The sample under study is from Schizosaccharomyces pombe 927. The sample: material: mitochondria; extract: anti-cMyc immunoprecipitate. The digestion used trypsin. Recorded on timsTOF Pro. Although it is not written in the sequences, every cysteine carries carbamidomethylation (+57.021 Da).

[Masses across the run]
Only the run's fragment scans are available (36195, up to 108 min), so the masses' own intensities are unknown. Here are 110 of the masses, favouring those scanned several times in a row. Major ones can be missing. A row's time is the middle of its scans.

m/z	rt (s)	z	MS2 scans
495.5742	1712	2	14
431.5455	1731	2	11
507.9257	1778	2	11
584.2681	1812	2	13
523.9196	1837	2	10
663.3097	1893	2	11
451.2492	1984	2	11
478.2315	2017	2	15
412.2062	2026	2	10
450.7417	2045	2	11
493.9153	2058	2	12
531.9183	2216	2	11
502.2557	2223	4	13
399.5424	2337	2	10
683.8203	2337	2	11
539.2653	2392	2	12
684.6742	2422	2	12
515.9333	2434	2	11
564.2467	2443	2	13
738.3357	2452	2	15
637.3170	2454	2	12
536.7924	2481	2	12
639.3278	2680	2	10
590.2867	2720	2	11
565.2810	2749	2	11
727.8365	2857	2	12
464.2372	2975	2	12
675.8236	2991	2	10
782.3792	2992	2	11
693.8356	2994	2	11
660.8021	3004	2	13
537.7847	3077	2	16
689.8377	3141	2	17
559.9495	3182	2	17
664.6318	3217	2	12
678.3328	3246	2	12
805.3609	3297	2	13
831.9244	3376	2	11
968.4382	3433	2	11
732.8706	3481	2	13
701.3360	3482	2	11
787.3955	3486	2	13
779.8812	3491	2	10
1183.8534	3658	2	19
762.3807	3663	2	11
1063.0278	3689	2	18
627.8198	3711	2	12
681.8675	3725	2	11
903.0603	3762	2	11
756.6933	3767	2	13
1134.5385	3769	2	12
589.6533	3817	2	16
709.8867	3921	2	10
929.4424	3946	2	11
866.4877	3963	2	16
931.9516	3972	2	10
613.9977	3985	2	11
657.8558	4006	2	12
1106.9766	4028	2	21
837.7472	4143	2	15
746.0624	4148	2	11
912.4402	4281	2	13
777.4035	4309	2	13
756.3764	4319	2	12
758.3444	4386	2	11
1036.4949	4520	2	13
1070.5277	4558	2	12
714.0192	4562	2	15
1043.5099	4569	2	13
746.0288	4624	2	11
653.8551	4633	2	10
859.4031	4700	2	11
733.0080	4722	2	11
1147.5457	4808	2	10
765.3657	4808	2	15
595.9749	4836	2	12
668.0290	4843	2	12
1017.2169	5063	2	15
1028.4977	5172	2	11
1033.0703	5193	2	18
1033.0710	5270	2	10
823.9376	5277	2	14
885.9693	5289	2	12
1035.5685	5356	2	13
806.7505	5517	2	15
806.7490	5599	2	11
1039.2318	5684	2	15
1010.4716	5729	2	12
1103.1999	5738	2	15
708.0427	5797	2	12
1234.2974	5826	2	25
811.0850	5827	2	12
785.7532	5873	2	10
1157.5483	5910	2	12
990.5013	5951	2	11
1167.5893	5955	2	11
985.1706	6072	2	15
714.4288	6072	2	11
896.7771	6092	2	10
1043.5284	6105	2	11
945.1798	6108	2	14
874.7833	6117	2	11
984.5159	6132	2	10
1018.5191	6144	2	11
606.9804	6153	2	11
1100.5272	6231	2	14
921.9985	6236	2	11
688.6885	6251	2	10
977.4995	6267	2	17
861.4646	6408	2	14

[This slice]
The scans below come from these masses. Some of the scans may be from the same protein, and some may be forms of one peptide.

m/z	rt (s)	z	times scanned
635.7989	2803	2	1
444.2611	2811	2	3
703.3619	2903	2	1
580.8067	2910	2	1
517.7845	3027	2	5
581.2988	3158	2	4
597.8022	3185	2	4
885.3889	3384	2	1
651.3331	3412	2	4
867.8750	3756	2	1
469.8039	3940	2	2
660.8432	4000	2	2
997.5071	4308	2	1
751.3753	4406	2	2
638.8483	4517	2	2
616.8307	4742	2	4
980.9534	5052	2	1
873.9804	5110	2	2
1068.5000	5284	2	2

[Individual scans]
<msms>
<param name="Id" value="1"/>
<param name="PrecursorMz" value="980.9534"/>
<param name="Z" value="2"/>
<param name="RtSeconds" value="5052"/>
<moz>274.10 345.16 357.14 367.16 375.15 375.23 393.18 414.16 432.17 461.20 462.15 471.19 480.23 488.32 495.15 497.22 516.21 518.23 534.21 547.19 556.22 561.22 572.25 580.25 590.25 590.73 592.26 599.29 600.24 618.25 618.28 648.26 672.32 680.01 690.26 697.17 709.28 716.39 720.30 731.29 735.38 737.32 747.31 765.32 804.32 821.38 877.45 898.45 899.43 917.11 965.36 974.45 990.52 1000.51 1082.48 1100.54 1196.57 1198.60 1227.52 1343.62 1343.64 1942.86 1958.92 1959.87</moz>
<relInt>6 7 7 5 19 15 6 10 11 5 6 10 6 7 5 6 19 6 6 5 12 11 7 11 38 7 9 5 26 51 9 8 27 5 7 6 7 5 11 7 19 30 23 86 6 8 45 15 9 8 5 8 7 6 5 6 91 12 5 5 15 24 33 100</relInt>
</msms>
Marked peaks: 375.23 [y3 +ISR], 488.32 [y4 +I], 735.38 [y6 +CS], 898.45 [y7 +Y], 1196.57 [y10 +PSN], 1343.64 [y11 +F], 672.32 [y11++], 274.10 [b3 +SGE], 375.15 [b4 +T], 432.17 [b5 +G], 618.25 [b6 +W], 765.32 [b7 +F], 1082.48 [y9-NH3], 357.14 [b4-H2O], 414.16 [b5-H2O], 600.24 [b6-H2O], 747.31 [b7-H2O], 590.25 [a6], 737.32 [a7], 345.16 [int(TGW)]
Proposed sequence: SGETGWFPSNYCSIISR
Match confidence: firm
From: Peroxisomal membrane protein pex13 (pex13, O14136)

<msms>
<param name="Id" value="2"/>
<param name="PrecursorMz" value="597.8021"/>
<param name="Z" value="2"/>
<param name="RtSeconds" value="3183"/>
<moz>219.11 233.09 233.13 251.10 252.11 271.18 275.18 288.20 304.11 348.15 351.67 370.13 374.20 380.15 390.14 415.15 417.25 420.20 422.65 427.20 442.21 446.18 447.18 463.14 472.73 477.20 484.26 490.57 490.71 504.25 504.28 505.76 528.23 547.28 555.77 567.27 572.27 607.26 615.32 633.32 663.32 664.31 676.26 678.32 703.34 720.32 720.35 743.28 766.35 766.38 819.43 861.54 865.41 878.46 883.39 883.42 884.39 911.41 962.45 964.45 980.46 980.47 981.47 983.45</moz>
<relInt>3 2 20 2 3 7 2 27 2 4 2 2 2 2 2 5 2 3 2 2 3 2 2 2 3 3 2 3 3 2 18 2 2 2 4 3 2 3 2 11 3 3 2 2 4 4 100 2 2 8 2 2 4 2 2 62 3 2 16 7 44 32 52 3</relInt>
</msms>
Marked peaks: 288.20 [y2 +IR], 417.25 [y3 +E], 504.28 [y4 +S], 633.32 [y5 +E], 720.35 [y6 +S], 883.42 [y7 +Y], 442.21 [y7++], 980.47 [y8 +P], 547.28 [y9++ +L], 271.18 [y2-NH3], 615.32 [y5-H2O], 351.67 [y6-H2O++], 865.41 [y7-H2O], 962.45 [y8-H2O], 233.09 [int(YS-H2O)], 251.10 [int(YS)], 304.11 [int(SES)], 348.15 [int(PYS)], 380.15 [int(YSE)], 477.20 [int(PYSE)]
Proposed sequence: TLPYSESEIR
Match confidence: firm
From: RuvB-like helicase 1 (rvb1, Q9C0X6)

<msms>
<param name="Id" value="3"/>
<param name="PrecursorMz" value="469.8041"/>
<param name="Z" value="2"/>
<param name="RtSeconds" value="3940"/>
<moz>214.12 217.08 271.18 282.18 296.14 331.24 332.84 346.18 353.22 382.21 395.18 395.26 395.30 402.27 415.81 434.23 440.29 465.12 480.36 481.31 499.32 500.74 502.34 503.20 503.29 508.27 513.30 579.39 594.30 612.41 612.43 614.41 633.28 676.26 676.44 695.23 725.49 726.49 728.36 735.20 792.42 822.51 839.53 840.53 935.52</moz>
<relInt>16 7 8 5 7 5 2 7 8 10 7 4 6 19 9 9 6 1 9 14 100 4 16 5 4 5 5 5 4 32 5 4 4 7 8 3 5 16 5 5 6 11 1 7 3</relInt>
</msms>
Marked peaks: 331.24 [y3 +IAK], 402.27 [y4 +A], 499.32 [y5 +P], 612.41 [y6 +I], 725.49 [y7 +I], 839.53 [y8 +N], 214.12 [b2 +VN], 440.29 [b4 +II], 822.51 [y8-NH3], 353.22 [int(PAIA)]
Proposed sequence: VNIIPAIAK
Match confidence: firm
From: Septin homolog spn3 (spn3, P48008)

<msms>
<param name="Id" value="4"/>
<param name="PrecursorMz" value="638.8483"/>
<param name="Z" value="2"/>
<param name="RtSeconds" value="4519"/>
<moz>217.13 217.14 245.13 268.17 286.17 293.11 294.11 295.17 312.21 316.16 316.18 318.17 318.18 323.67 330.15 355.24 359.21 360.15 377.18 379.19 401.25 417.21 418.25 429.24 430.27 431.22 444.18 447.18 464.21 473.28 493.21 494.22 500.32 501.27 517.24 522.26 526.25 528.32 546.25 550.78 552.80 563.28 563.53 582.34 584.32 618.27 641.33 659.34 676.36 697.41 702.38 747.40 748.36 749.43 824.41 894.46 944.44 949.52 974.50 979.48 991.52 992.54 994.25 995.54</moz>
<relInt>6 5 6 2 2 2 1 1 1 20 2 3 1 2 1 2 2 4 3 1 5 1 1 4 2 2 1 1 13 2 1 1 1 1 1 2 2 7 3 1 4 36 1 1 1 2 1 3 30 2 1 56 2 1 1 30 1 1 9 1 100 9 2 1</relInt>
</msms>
Marked peaks: 377.18 [y3 +SDR], 464.21 [y4 +S], 563.28 [y5 +V], 676.36 [y6 +I], 747.40 [y7 +A], 894.46 [y8 +F], 991.52 [y9 +P], 552.80 [y10++ +I], 360.15 [y3-NH3], 447.18 [y4-NH3], 546.25 [y5-NH3], 659.34 [y6-NH3], 974.50 [y9-NH3], 268.17 [b3-H2O], 245.13 [int(PF)], 528.32 [int(PFAIV)]
Proposed sequence: ATIPFAIVSSDR
Match confidence: firm
From: Septin homolog spn3 (spn3, P48008)

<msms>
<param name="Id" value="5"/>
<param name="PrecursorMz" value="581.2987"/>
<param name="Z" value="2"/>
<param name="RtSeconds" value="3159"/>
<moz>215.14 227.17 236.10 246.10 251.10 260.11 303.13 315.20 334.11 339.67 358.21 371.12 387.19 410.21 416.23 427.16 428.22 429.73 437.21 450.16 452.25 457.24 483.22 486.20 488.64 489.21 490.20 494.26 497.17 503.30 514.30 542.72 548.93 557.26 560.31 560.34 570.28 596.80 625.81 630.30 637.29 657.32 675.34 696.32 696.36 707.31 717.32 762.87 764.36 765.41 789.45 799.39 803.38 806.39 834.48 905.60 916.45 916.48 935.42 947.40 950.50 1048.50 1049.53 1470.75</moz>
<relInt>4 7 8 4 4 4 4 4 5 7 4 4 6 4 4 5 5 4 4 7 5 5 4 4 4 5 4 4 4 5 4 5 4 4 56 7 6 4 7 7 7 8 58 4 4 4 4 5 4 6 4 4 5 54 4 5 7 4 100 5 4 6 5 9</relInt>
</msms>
Marked peaks: 503.30 [y4], 560.31 [y5 +G], 675.34 [y6 +N[+0.9840]], 806.39 [y7 +M], 935.42 [y8 +E], 1048.50 [y9 +I], 227.17 [b2 +LI], 358.21 [y3-NH3], 657.32 [y6-H2O]
Proposed sequence: LIEMN[+0.9840]GQTVR
Match confidence: firm
From: Septin homolog spn3 (spn3, P48008)

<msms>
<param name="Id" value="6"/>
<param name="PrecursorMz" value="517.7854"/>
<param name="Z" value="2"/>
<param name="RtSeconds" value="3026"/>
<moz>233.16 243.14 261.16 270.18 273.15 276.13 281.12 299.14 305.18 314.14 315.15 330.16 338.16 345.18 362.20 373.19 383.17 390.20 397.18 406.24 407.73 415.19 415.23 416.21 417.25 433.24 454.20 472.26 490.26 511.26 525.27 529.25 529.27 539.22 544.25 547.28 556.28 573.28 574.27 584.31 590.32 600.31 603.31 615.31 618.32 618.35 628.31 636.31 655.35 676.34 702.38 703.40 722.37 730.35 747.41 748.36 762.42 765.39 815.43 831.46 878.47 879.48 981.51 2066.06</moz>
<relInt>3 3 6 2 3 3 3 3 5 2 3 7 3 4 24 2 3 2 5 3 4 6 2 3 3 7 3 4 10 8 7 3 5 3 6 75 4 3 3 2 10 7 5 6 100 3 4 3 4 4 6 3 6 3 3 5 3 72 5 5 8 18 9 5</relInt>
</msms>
Marked peaks: 305.18 [y3 +TGK], 362.20 [y4 +G], 433.24 [y5 +A], 490.26 [y6 +G], 547.28 [y7 +G], 618.32 [y8 +A], 765.39 [y9 +F], 878.47 [y10 +L], 270.18 [b3 +GVL], 417.25 [b4 +F], 345.18 [y4-NH3], 415.23 [y5-H2O], 416.21 [y5-NH3], 472.26 [y6-H2O], 529.27 [y7-H2O], 600.31 [y8-H2O], 748.36 [y9-NH3], 584.31 [b7-H2O], 655.35 [b8-H2O]
Proposed sequence: GVLFAGGAGTGK
Match confidence: firm
From: RuvB-like helicase 1 (rvb1, Q9C0X6)

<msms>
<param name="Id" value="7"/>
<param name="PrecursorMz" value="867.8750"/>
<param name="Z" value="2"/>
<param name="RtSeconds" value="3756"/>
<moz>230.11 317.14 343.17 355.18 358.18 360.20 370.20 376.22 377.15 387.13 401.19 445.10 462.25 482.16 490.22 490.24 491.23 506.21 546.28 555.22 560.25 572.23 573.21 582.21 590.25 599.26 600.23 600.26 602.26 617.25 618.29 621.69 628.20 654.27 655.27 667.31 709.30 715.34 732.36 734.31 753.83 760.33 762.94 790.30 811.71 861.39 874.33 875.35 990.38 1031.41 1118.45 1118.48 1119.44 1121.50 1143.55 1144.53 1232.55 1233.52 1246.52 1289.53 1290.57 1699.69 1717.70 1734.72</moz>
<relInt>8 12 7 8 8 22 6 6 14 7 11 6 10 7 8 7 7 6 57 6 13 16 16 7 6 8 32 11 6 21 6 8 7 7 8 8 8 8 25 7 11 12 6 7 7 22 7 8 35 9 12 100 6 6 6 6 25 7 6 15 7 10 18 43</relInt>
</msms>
Marked peaks: 360.20 [y3 +QGR], 546.28 [y4 +W], 732.36 [y5 +W], 861.39 [y6 +E], 1118.48 [y8 +PC], 1232.55 [y9 +N], 1289.53 [y10 +G], 709.30 [y11++ +Q], 617.25 [b6], 874.33 [b8 +PC], 715.34 [y5-NH3], 600.23 [b6-NH3], 1734.72 [prec], 230.11 [int(TQ)], 573.21 [int(PCEW)]
Proposed sequence: TDTQGNPCEWWQGR
Match confidence: firm
From: Peroxisomal membrane protein pex13 (pex13, O14136)

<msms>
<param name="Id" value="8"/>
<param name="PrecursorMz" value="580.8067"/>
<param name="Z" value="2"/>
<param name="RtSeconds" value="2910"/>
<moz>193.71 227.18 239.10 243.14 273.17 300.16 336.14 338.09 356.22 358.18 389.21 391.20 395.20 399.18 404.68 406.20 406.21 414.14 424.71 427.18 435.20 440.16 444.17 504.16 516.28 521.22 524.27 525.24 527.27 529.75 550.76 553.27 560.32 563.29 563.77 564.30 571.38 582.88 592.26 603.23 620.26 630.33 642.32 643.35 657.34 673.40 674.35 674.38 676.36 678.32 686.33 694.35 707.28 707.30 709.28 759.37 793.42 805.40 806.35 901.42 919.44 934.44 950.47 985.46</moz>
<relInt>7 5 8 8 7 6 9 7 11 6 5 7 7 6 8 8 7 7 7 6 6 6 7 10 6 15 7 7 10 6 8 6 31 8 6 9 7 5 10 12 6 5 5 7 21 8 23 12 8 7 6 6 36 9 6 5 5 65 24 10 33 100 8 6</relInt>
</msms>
Compared with scan 5, the neutral mass is about 0.98 Da lighter. Recurring here: that scan's b2 and y5. Shifted by that mass: scan 5's y6 to 674.35, y7 to 805.40, y8 to 934.44.
Marked peaks: 560.32 [y5], 674.35 [y6 +N], 805.40 [y7 +M], 934.44 [y8 +E], 524.27 [y9++ +I], 227.18 [b2 +LI], 356.22 [b3 +E], 657.34 [y6-NH3]
Proposed sequence: LIEMNGQTVR
Match confidence: firm
From: Septin homolog spn3 (spn3, P48008)

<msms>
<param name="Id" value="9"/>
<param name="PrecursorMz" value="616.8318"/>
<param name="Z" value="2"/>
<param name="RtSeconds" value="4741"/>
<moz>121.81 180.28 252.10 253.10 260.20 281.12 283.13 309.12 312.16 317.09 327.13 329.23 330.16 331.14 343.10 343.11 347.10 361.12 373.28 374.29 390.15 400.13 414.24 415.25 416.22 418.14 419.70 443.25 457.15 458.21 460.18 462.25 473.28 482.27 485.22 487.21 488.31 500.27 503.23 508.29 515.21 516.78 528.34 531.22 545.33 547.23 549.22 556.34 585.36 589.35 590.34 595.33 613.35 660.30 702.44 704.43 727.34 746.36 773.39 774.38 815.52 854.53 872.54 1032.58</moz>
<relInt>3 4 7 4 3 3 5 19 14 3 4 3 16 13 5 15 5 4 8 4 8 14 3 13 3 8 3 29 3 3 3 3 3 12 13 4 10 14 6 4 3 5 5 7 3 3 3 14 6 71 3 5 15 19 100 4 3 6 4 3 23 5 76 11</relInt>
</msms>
Marked peaks: 260.20 [y2 +IK], 373.28 [y3 +L], 488.31 [y4 +D], 589.35 [y5 +T], 702.44 [y6 +I], 815.52 [y7 +I], 872.54 [y8 +G], 1032.58 [y9 +C], 516.78 [y9++], 361.12 [b3 +EAC], 418.14 [b4 +G], 531.22 [b5 +I], 854.53 [y8-H2O], 343.11 [b3-H2O], 400.13 [b4-H2O], 727.34 [b7-H2O], 503.23 [a5], 331.14 [int(CGI)], 443.25 [int(IITD)]
Proposed sequence: EACGIITDLIK
Match confidence: firm
From: RuvB-like helicase 1 (rvb1, Q9C0X6)

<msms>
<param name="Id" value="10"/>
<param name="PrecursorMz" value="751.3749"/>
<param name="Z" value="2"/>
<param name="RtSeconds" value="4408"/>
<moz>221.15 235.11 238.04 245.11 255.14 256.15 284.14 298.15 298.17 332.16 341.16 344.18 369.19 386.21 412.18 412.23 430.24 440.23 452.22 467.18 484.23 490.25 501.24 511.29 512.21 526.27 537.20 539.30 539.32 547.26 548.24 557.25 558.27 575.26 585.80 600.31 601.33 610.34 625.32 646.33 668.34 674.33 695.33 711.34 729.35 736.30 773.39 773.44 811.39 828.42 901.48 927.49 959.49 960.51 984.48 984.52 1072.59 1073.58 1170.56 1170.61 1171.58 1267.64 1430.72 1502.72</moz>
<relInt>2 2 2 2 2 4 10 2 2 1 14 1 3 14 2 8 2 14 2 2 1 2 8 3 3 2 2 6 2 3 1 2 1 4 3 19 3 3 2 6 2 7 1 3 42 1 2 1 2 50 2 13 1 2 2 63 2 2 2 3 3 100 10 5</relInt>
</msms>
Marked peaks: 386.21 [y3 +NPR], 501.24 [y4 +D], 600.31 [y5 +V], 729.35 [y6 +E], 828.42 [y7 +V], 927.49 [y8 +V], 984.52 [y9 +G], 1170.61 [y10 +W], 585.80 [y10++], 1267.64 [y11 +P], 1430.72 [y12 +Y], 235.11 [b2 +AY], 332.16 [b3 +P], 575.26 [b5 +WG], 674.33 [b6 +V], 773.39 [b7 +V], 255.14 [y2-NH3], 369.19 [y3-NH3], 711.34 [y6-H2O], 811.39 [y7-NH3], 625.32 [y11-H2O++], 557.25 [b5-H2O], 646.33 [a6], 256.15 [int(PW-CO)], 284.14 [int(PW)], 440.23 [int(PWGV)], 539.30 [int(PWGVV)], 668.34 [int(PWGVVE)]
Proposed sequence: AYPWGVVEVDNPR
Match confidence: firm
From: Septin homolog spn3 (spn3, P48008)

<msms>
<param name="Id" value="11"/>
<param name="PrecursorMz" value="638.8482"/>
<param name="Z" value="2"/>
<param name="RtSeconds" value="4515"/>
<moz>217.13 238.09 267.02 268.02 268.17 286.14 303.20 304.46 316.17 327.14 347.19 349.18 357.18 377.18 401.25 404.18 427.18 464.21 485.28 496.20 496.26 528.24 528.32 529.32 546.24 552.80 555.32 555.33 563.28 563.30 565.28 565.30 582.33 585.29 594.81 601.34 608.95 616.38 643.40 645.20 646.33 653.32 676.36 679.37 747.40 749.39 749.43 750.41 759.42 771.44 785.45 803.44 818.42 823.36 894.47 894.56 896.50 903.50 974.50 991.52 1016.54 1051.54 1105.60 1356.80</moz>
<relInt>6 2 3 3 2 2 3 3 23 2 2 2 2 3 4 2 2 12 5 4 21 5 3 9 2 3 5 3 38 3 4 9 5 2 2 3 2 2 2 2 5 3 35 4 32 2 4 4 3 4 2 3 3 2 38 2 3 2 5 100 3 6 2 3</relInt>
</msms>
Same precursor as scan 4 and at about the same time. Shared peaks include scan 4's y3, y4, y5, y6, y7, y8 and y9.
Marked peaks: 377.18 [y3 +SDR], 464.21 [y4 +S], 563.28 [y5 +V], 676.36 [y6 +I], 747.40 [y7 +A], 894.47 [y8 +F], 991.52 [y9 +P], 496.26 [y9++], 594.81 [y11-NH3++], 268.17 [b3-H2O], 316.17 [int(PFA)], 528.32 [int(PFAIV)]
Proposed sequence: ATIPFAIVSSDR
Match confidence: firm
From: Septin homolog spn3 (spn3, P48008)

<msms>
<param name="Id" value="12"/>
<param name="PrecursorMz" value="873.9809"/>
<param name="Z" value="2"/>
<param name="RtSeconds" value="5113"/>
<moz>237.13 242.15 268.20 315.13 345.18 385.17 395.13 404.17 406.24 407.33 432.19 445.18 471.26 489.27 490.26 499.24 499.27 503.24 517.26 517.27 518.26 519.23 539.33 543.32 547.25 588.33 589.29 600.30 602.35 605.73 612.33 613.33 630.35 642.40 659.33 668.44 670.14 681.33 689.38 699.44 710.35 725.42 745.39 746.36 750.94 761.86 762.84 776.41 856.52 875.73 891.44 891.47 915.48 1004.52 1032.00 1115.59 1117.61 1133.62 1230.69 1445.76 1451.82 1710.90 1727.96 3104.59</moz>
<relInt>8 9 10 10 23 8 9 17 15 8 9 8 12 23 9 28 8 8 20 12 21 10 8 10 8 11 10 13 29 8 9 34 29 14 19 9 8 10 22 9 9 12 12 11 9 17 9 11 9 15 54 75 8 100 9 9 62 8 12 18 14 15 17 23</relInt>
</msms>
Marked peaks: 489.27 [y5], 588.33 [y6 +V], 689.38 [y7 +T], 776.41 [y8 +S], 891.44 [y9 +D], 1004.52 [y10 +L], 1117.61 [y11 +L], 1230.69 [y12 +L], 517.26 [b5], 630.35 [b6 +L], 471.26 [y5-H2O], 612.33 [b6-H2O], 725.42 [b7-H2O], 602.35 [a6], 242.15 [int(QL)], 345.18 [int(STVG)], 404.17 [int(STSQ)]
Proposed sequence: LSTSQLLLDSTVGLDGK
Match confidence: firm
From: Septin homolog spn3 (spn3, P48008)

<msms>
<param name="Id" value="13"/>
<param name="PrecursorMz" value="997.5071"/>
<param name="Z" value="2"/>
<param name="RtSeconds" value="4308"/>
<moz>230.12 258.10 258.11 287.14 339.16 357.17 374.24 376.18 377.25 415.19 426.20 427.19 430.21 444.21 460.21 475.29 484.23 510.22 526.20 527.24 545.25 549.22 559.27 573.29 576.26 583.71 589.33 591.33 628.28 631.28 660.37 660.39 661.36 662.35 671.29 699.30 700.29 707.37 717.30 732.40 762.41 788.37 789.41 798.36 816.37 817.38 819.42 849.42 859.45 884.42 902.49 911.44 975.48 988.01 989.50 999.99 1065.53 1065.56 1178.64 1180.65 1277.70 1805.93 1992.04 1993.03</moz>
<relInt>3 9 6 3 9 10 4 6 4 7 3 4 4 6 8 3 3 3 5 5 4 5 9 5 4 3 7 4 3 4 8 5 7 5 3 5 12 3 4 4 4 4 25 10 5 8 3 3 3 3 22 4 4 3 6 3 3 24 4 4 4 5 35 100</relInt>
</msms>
Marked peaks: 374.24 [y4], 475.29 [y5 +T], 589.33 [y6 +N], 660.37 [y7 +A], 789.41 [y8 +E], 902.49 [y9 +I], 1065.56 [y10 +Y], 1178.64 [y11 +I], 1277.70 [y12 +V], 819.42 [y16++], 258.11 [b2 +EQ], 357.17 [b3 +V], 444.21 [b4 +S], 545.25 [b5 +T], 717.30 [b7 +GD], 816.37 [b8 +V], 339.16 [b3-H2O], 426.20 [b4-H2O], 527.24 [b5-H2O], 699.30 [b7-H2O], 798.36 [b8-H2O], 911.44 [b9-H2O], 287.14 [int(ANT)]
Proposed sequence: EQVSTGDVIYIEANTGAVK
Match confidence: firm
From: RuvB-like helicase 1 (rvb1, Q9C0X6)

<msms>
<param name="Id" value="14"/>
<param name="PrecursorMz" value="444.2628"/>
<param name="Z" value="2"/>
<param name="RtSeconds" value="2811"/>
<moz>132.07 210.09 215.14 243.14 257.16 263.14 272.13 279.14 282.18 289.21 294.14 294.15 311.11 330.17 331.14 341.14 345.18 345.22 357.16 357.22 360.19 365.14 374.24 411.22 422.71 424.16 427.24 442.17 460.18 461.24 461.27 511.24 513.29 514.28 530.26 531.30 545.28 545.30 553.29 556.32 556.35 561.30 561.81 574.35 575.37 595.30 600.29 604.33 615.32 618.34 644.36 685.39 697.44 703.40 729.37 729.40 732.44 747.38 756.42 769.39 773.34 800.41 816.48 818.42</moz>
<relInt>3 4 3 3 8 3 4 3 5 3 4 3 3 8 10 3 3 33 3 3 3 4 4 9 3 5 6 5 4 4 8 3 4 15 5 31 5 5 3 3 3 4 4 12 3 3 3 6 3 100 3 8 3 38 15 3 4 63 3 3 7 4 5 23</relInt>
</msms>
Marked peaks: 374.24 [y3 +VQK], 461.27 [y4 +S], 574.35 [y5 +L], 703.40 [y6 +E], 816.48 [y7 +I], 514.28 [b5], 357.22 [y3-NH3], 685.39 [y6-H2O]
Proposed sequence: AIELSVQK
Match confidence: firm
From: Septin homolog spn3 (spn3, P48008)

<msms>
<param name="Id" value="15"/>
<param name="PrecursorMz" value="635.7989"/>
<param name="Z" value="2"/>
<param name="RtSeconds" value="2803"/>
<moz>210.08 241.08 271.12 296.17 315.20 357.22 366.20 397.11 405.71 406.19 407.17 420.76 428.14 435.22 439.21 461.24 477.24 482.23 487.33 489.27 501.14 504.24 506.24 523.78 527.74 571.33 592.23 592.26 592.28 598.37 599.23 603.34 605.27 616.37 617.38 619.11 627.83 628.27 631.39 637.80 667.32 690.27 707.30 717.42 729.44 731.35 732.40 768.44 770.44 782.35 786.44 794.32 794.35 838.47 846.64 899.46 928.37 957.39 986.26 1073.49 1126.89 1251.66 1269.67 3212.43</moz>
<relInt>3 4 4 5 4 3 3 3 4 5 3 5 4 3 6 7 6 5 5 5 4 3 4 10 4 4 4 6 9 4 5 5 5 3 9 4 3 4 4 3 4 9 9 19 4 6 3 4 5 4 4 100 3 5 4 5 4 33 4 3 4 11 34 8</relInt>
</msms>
Marked peaks: 477.24 [y4], 592.26 [y5 +D], 707.30 [y6 +D], 794.32 [y7 +S], 957.39 [y8 +Y], 592.28 [y10++ +LL], 794.35 [b7], 690.27 [y6-NH3]
Proposed sequence: SLLYSDDTNSR
Match confidence: firm
From: Uncharacterized protein C31F10.16 (SPBC31F10.16, P87317)

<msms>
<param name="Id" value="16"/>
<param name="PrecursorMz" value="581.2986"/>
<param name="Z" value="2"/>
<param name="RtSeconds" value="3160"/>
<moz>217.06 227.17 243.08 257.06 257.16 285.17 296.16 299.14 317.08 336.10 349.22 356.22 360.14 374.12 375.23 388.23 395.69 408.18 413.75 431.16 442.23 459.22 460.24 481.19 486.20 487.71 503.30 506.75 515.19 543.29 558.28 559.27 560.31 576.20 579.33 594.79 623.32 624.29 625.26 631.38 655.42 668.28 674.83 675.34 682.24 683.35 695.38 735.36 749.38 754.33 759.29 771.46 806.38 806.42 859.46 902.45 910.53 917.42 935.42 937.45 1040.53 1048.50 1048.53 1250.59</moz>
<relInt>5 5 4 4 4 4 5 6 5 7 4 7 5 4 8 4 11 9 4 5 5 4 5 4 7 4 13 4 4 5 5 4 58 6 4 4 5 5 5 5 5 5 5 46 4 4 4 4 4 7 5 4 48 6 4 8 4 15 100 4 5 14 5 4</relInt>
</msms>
Same precursor as scan 5 and at about the same time. Recurring here: scan 5's b2, y4, y5, y6, y7, y8 and y9.
Marked peaks: 375.23 [y3 +TVR], 503.30 [y4 +Q], 560.31 [y5 +G], 675.34 [y6 +N[+0.9840]], 806.38 [y7 +M], 935.42 [y8 +E], 1048.50 [y9 +I], 227.17 [b2 +LI], 356.22 [b3 +E], 257.16 [y2-NH3], 543.29 [y5-NH3], 917.42 [y8-H2O], 459.22 [y8-H2O++]
Proposed sequence: LIEMN[+0.9840]GQTVR
Match confidence: firm
From: Septin homolog spn3 (spn3, P48008)

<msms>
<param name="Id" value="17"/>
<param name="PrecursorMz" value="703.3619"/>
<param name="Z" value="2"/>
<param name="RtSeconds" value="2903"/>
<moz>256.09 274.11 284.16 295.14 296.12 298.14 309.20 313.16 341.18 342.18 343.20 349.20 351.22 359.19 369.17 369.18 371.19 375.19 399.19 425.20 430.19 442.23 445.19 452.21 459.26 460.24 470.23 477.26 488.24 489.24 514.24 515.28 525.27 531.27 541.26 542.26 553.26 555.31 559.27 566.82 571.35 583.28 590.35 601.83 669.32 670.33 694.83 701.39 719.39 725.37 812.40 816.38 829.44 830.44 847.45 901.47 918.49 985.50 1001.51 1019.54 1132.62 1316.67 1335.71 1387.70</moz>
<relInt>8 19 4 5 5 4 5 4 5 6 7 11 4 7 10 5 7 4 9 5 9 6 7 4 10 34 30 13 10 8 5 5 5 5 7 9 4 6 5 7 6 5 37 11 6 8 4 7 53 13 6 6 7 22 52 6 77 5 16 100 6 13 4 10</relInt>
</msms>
Marked peaks: 349.20 [y3 +TTK], 477.26 [y4 +Q], 590.35 [y5 +L], 719.39 [y6 +E], 847.45 [y7 +Q], 918.49 [y8 +A], 1019.54 [y9 +T], 1132.62 [y10 +L], 566.82 [y10++], 274.11 [b3 +ADS], 488.24 [b5 +LT], 559.27 [b6 +A], 816.38 [b8 +QE], 459.26 [y4-H2O], 460.24 [y4-NH3], 701.39 [y6-H2O], 829.44 [y7-H2O], 830.44 [y7-NH3], 901.47 [y8-NH3], 1001.51 [y9-H2O], 1316.67 [y12-H2O], 256.09 [b3-H2O], 369.18 [b4-H2O], 470.23 [b5-H2O], 541.26 [b6-H2O], 669.32 [b7-H2O], 343.20 [int(LQT)], 371.19 [int(QEL)], 430.19 [int(TAQE)], 442.23 [int(AQEL)]
Proposed sequence: ADSLTAQELQTTK
Match confidence: firm
From: Septin homolog spn3 (spn3, P48008)

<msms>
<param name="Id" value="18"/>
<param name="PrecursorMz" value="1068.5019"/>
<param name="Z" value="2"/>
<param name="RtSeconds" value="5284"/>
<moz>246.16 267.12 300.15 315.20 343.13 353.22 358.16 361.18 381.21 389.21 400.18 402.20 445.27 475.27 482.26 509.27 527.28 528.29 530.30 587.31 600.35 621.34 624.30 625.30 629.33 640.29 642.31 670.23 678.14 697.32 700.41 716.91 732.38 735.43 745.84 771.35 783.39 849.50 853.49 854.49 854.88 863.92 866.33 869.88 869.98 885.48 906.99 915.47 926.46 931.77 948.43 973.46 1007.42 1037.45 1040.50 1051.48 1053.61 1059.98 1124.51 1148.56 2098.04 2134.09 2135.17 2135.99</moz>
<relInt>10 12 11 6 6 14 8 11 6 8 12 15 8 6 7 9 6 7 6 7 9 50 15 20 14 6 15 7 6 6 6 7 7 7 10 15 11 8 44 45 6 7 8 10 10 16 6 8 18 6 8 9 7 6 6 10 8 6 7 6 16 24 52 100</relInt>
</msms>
Marked peaks: 246.16 [y2 +AR], 361.18 [y3 +D], 621.34 [y5 +FL], 300.15 [b3 +EIG], 527.28 [b5 +VQ], 642.31 [b6 +D], 381.21 [b4-H2O], 509.27 [b5-H2O], 624.30 [b6-H2O], 1059.98 [prec-NH3++], 2135.99 [prec]
Proposed sequence: EIGVQDIEECNDLFLDAR
Match confidence: good
From: RuvB-like helicase 1 (rvb1, Q9C0X6)

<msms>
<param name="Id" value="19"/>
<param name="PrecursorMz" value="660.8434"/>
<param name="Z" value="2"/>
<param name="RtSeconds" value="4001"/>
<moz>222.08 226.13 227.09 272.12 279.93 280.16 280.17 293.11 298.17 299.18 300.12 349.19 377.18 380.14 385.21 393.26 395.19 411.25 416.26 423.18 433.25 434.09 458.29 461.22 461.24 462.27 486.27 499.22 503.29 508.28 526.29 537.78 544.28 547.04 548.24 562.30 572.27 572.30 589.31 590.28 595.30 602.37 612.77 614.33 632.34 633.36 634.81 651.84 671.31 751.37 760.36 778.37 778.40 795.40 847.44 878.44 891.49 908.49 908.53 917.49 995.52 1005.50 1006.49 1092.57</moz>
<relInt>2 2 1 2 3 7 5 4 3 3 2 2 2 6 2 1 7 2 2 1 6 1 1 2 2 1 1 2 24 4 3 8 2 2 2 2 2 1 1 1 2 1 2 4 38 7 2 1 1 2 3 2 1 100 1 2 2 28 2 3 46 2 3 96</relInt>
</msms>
Marked peaks: 416.26 [y3 +LQR], 503.29 [y4 +S], 632.34 [y5 +E], 795.40 [y6 +Y], 908.49 [y7 +I], 995.52 [y8 +S], 1092.57 [y9 +P], 526.29 [b5], 486.27 [y4-NH3], 614.33 [y5-H2O], 778.37 [y6-NH3], 537.78 [y9-H2O++], 595.30 [y10-H2O++], 395.19 [b4-H2O], 508.28 [b5-H2O], 298.17 [a3], 651.84 [prec-H2O++], 293.11 [int(YE)], 380.14 [int(YES)], 461.24 [int(PSIY)], 590.28 [int(PSIYE)]
Proposed sequence: LDPSIYESLQR
Match confidence: firm
From: RuvB-like helicase 1 (rvb1, Q9C0X6)

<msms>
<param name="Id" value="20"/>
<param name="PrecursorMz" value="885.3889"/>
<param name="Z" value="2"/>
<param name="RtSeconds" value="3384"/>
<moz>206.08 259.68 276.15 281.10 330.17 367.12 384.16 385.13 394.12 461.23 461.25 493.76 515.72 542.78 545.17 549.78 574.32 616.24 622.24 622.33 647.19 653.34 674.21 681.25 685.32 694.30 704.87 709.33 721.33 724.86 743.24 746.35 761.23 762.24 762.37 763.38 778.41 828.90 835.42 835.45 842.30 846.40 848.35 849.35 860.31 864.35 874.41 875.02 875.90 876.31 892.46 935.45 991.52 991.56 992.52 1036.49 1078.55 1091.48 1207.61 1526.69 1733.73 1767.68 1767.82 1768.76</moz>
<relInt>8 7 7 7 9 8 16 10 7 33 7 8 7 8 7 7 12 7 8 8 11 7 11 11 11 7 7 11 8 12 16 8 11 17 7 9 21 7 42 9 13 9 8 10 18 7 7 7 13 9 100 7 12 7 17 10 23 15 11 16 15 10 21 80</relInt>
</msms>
Marked peaks: 276.15 [y2 +EK], 461.23 [y4 +GQ], 574.32 [y5 +I], 778.41 [y7 +GF], 835.42 [y8 +G], 892.46 [y9 +G], 991.52 [y10 +V], 1078.55 [y11 +S], 1207.61 [y12 +E], 385.13 [b4-H2O], 545.17 [b5-H2O], 674.21 [b6-H2O], 761.23 [b7-H2O], 860.31 [b8-H2O]
Proposed sequence: EDGTCESVGGGFIGQEK
Match confidence: firm
From: RuvB-like helicase 1 (rvb1, Q9C0X6)

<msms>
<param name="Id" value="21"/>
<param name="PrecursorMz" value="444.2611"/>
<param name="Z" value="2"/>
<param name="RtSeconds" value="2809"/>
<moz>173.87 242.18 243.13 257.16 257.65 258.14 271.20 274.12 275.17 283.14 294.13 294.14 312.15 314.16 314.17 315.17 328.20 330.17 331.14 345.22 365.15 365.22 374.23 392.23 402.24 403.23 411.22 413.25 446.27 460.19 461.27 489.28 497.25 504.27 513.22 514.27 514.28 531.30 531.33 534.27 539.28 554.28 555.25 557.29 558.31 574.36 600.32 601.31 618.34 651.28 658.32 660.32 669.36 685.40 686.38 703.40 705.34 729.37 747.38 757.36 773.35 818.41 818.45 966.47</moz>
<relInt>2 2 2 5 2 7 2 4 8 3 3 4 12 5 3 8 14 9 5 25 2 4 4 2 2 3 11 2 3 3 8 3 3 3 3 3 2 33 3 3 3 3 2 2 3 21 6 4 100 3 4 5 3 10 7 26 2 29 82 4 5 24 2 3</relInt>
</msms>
Same precursor as scan 14 and at about the same time. Recurring here: scan 14's b5, y3, y4, y5 and y6.
Marked peaks: 275.17 [y2 +QK], 374.23 [y3 +V], 461.27 [y4 +S], 574.36 [y5 +L], 703.40 [y6 +E], 314.17 [b3 +AIE], 514.28 [b5 +LS], 257.16 [y2-H2O], 258.14 [y2-NH3], 685.40 [y6-H2O], 686.38 [y6-NH3]
Proposed sequence: AIELSVQK
Match confidence: firm
From: Septin homolog spn3 (spn3, P48008)

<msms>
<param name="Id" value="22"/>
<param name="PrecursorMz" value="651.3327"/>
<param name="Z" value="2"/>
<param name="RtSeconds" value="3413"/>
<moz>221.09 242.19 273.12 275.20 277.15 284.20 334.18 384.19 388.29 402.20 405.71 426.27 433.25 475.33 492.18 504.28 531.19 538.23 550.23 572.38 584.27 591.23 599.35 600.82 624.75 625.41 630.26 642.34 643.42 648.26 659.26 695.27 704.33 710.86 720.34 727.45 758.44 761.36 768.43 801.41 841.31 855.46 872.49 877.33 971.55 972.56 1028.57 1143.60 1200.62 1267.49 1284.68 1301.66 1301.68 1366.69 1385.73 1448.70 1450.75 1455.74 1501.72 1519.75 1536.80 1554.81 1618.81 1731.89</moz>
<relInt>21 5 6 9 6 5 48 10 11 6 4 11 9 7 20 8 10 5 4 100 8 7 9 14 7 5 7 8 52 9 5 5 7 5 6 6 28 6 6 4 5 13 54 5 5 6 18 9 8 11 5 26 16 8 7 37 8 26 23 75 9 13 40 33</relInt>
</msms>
Marked peaks: none
Proposed sequence: no reliable match

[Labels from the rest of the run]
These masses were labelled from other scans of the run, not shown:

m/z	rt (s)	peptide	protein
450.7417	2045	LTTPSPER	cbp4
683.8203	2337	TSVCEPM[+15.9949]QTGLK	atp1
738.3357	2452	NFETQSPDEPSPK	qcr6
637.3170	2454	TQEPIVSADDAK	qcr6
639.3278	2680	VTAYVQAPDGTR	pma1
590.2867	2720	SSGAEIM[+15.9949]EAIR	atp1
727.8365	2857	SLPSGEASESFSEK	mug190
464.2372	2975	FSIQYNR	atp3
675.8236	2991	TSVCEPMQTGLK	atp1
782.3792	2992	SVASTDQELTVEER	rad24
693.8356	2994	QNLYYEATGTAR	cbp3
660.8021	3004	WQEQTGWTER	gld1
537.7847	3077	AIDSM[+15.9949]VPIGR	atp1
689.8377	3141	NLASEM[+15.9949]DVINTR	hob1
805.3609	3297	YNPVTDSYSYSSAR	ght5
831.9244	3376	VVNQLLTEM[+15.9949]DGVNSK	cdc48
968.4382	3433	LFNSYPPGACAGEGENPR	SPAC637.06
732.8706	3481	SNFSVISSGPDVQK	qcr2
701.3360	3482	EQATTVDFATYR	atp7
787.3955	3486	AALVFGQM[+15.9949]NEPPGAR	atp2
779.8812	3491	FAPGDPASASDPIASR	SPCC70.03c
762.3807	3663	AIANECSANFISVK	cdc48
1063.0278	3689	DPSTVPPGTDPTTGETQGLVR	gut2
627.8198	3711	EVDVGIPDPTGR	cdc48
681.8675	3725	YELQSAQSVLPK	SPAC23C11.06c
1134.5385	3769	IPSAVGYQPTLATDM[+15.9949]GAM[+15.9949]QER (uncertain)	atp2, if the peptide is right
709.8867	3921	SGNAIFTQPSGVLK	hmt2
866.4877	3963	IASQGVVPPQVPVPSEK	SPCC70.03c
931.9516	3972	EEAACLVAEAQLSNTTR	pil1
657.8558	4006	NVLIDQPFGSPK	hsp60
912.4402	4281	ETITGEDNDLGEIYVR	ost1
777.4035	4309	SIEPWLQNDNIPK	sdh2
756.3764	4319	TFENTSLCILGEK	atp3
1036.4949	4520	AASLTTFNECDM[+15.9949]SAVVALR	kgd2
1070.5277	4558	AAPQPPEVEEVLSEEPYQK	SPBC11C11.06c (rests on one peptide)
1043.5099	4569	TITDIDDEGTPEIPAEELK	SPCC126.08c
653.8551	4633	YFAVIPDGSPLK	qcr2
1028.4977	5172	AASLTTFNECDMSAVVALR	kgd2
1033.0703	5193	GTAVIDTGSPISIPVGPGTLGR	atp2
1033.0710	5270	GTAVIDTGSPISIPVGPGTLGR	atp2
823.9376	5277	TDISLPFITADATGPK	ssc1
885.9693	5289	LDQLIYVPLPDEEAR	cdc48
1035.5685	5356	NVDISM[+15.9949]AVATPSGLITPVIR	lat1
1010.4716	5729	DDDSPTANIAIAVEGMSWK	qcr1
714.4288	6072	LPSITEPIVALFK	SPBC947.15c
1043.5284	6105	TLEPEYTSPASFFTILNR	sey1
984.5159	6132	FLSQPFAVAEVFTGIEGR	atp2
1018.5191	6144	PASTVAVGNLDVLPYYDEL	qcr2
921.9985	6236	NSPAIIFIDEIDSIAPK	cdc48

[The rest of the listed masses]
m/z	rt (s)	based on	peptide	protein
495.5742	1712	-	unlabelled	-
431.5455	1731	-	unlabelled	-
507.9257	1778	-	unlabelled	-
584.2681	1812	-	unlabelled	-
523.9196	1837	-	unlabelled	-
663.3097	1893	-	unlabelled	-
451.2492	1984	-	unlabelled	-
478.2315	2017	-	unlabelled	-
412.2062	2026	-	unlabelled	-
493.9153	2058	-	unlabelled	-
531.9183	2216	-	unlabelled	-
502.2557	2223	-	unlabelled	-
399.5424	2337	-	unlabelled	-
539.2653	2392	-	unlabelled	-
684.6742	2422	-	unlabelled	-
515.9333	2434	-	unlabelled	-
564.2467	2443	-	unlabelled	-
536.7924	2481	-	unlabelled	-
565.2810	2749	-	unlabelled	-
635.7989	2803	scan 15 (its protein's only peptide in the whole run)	SLLYSDDTNSR	SPBC31F10.16 (rests on one peptide)
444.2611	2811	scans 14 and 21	AIELSVQK	spn3
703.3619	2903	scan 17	ADSLTAQELQTTK	spn3
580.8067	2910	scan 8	LIEMNGQTVR	spn3
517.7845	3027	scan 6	GVLFAGGAGTGK	rvb1
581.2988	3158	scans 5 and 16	LIEMN[+0.9840]GQTVR	spn3
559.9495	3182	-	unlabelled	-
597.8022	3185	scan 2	TLPYSESEIR	rvb1
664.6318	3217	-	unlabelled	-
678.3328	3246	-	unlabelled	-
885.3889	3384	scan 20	EDGTCESVGGGFIGQEK	rvb1
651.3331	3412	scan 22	unlabelled	-
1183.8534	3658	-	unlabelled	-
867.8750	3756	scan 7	TDTQGNPCEWWQGR	pex13
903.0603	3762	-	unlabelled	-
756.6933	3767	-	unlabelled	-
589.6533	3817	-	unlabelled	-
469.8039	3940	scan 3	VNIIPAIAK	spn3
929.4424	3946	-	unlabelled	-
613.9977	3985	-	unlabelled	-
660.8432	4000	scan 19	LDPSIYESLQR	rvb1
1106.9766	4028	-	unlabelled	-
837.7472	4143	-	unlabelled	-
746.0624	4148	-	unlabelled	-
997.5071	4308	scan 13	EQVSTGDVIYIEANTGAVK	rvb1
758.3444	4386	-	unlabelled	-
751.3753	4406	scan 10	AYPWGVVEVDNPR	spn3
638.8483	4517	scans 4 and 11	ATIPFAIVSSDR	spn3
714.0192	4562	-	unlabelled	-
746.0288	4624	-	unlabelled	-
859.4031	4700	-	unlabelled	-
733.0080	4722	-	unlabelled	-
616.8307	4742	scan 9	EACGIITDLIK	rvb1
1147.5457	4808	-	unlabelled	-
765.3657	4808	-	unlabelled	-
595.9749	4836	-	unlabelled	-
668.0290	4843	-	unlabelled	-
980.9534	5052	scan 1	SGETGWFPSNYCSIISR	pex13
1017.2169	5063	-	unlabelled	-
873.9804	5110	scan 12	LSTSQLLLDSTVGLDGK	spn3
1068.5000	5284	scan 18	EIGVQDIEECNDLFLDAR	rvb1
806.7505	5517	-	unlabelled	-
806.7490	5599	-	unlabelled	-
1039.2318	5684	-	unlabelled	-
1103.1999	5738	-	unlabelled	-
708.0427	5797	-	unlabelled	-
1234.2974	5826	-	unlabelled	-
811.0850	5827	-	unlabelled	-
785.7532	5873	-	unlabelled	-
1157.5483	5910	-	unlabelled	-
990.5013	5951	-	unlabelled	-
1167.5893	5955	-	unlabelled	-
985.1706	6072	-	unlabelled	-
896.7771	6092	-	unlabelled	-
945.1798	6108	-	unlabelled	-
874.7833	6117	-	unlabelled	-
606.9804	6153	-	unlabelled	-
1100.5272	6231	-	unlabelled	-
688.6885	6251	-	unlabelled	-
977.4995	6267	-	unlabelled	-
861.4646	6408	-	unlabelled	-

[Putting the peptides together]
- Scans 1 and 7: 2 peptides of Peroxisomal membrane protein pex13 (pex13, O14136). These scans cover residues 256-269 and 272-288 of its 288 residues.
- Scans 2, 6, 9, 13, 18, 19 and 20: 7 peptides of RuvB-like helicase 1 (rvb1, Q9C0X6). These scans cover residues 29-45, 48-58, 66-77, 173-202, 364-373 and 425-442 of its 456 residues.
- Scans 3, 4, 5, 8, 10, 11, 12, 14, 16, 17 and 21: 7 peptides of Septin homolog spn3 (spn3, P48008). These scans cover residues 154-175, 212-233, 236-248, 284-300 and 316-323 of its 373 residues.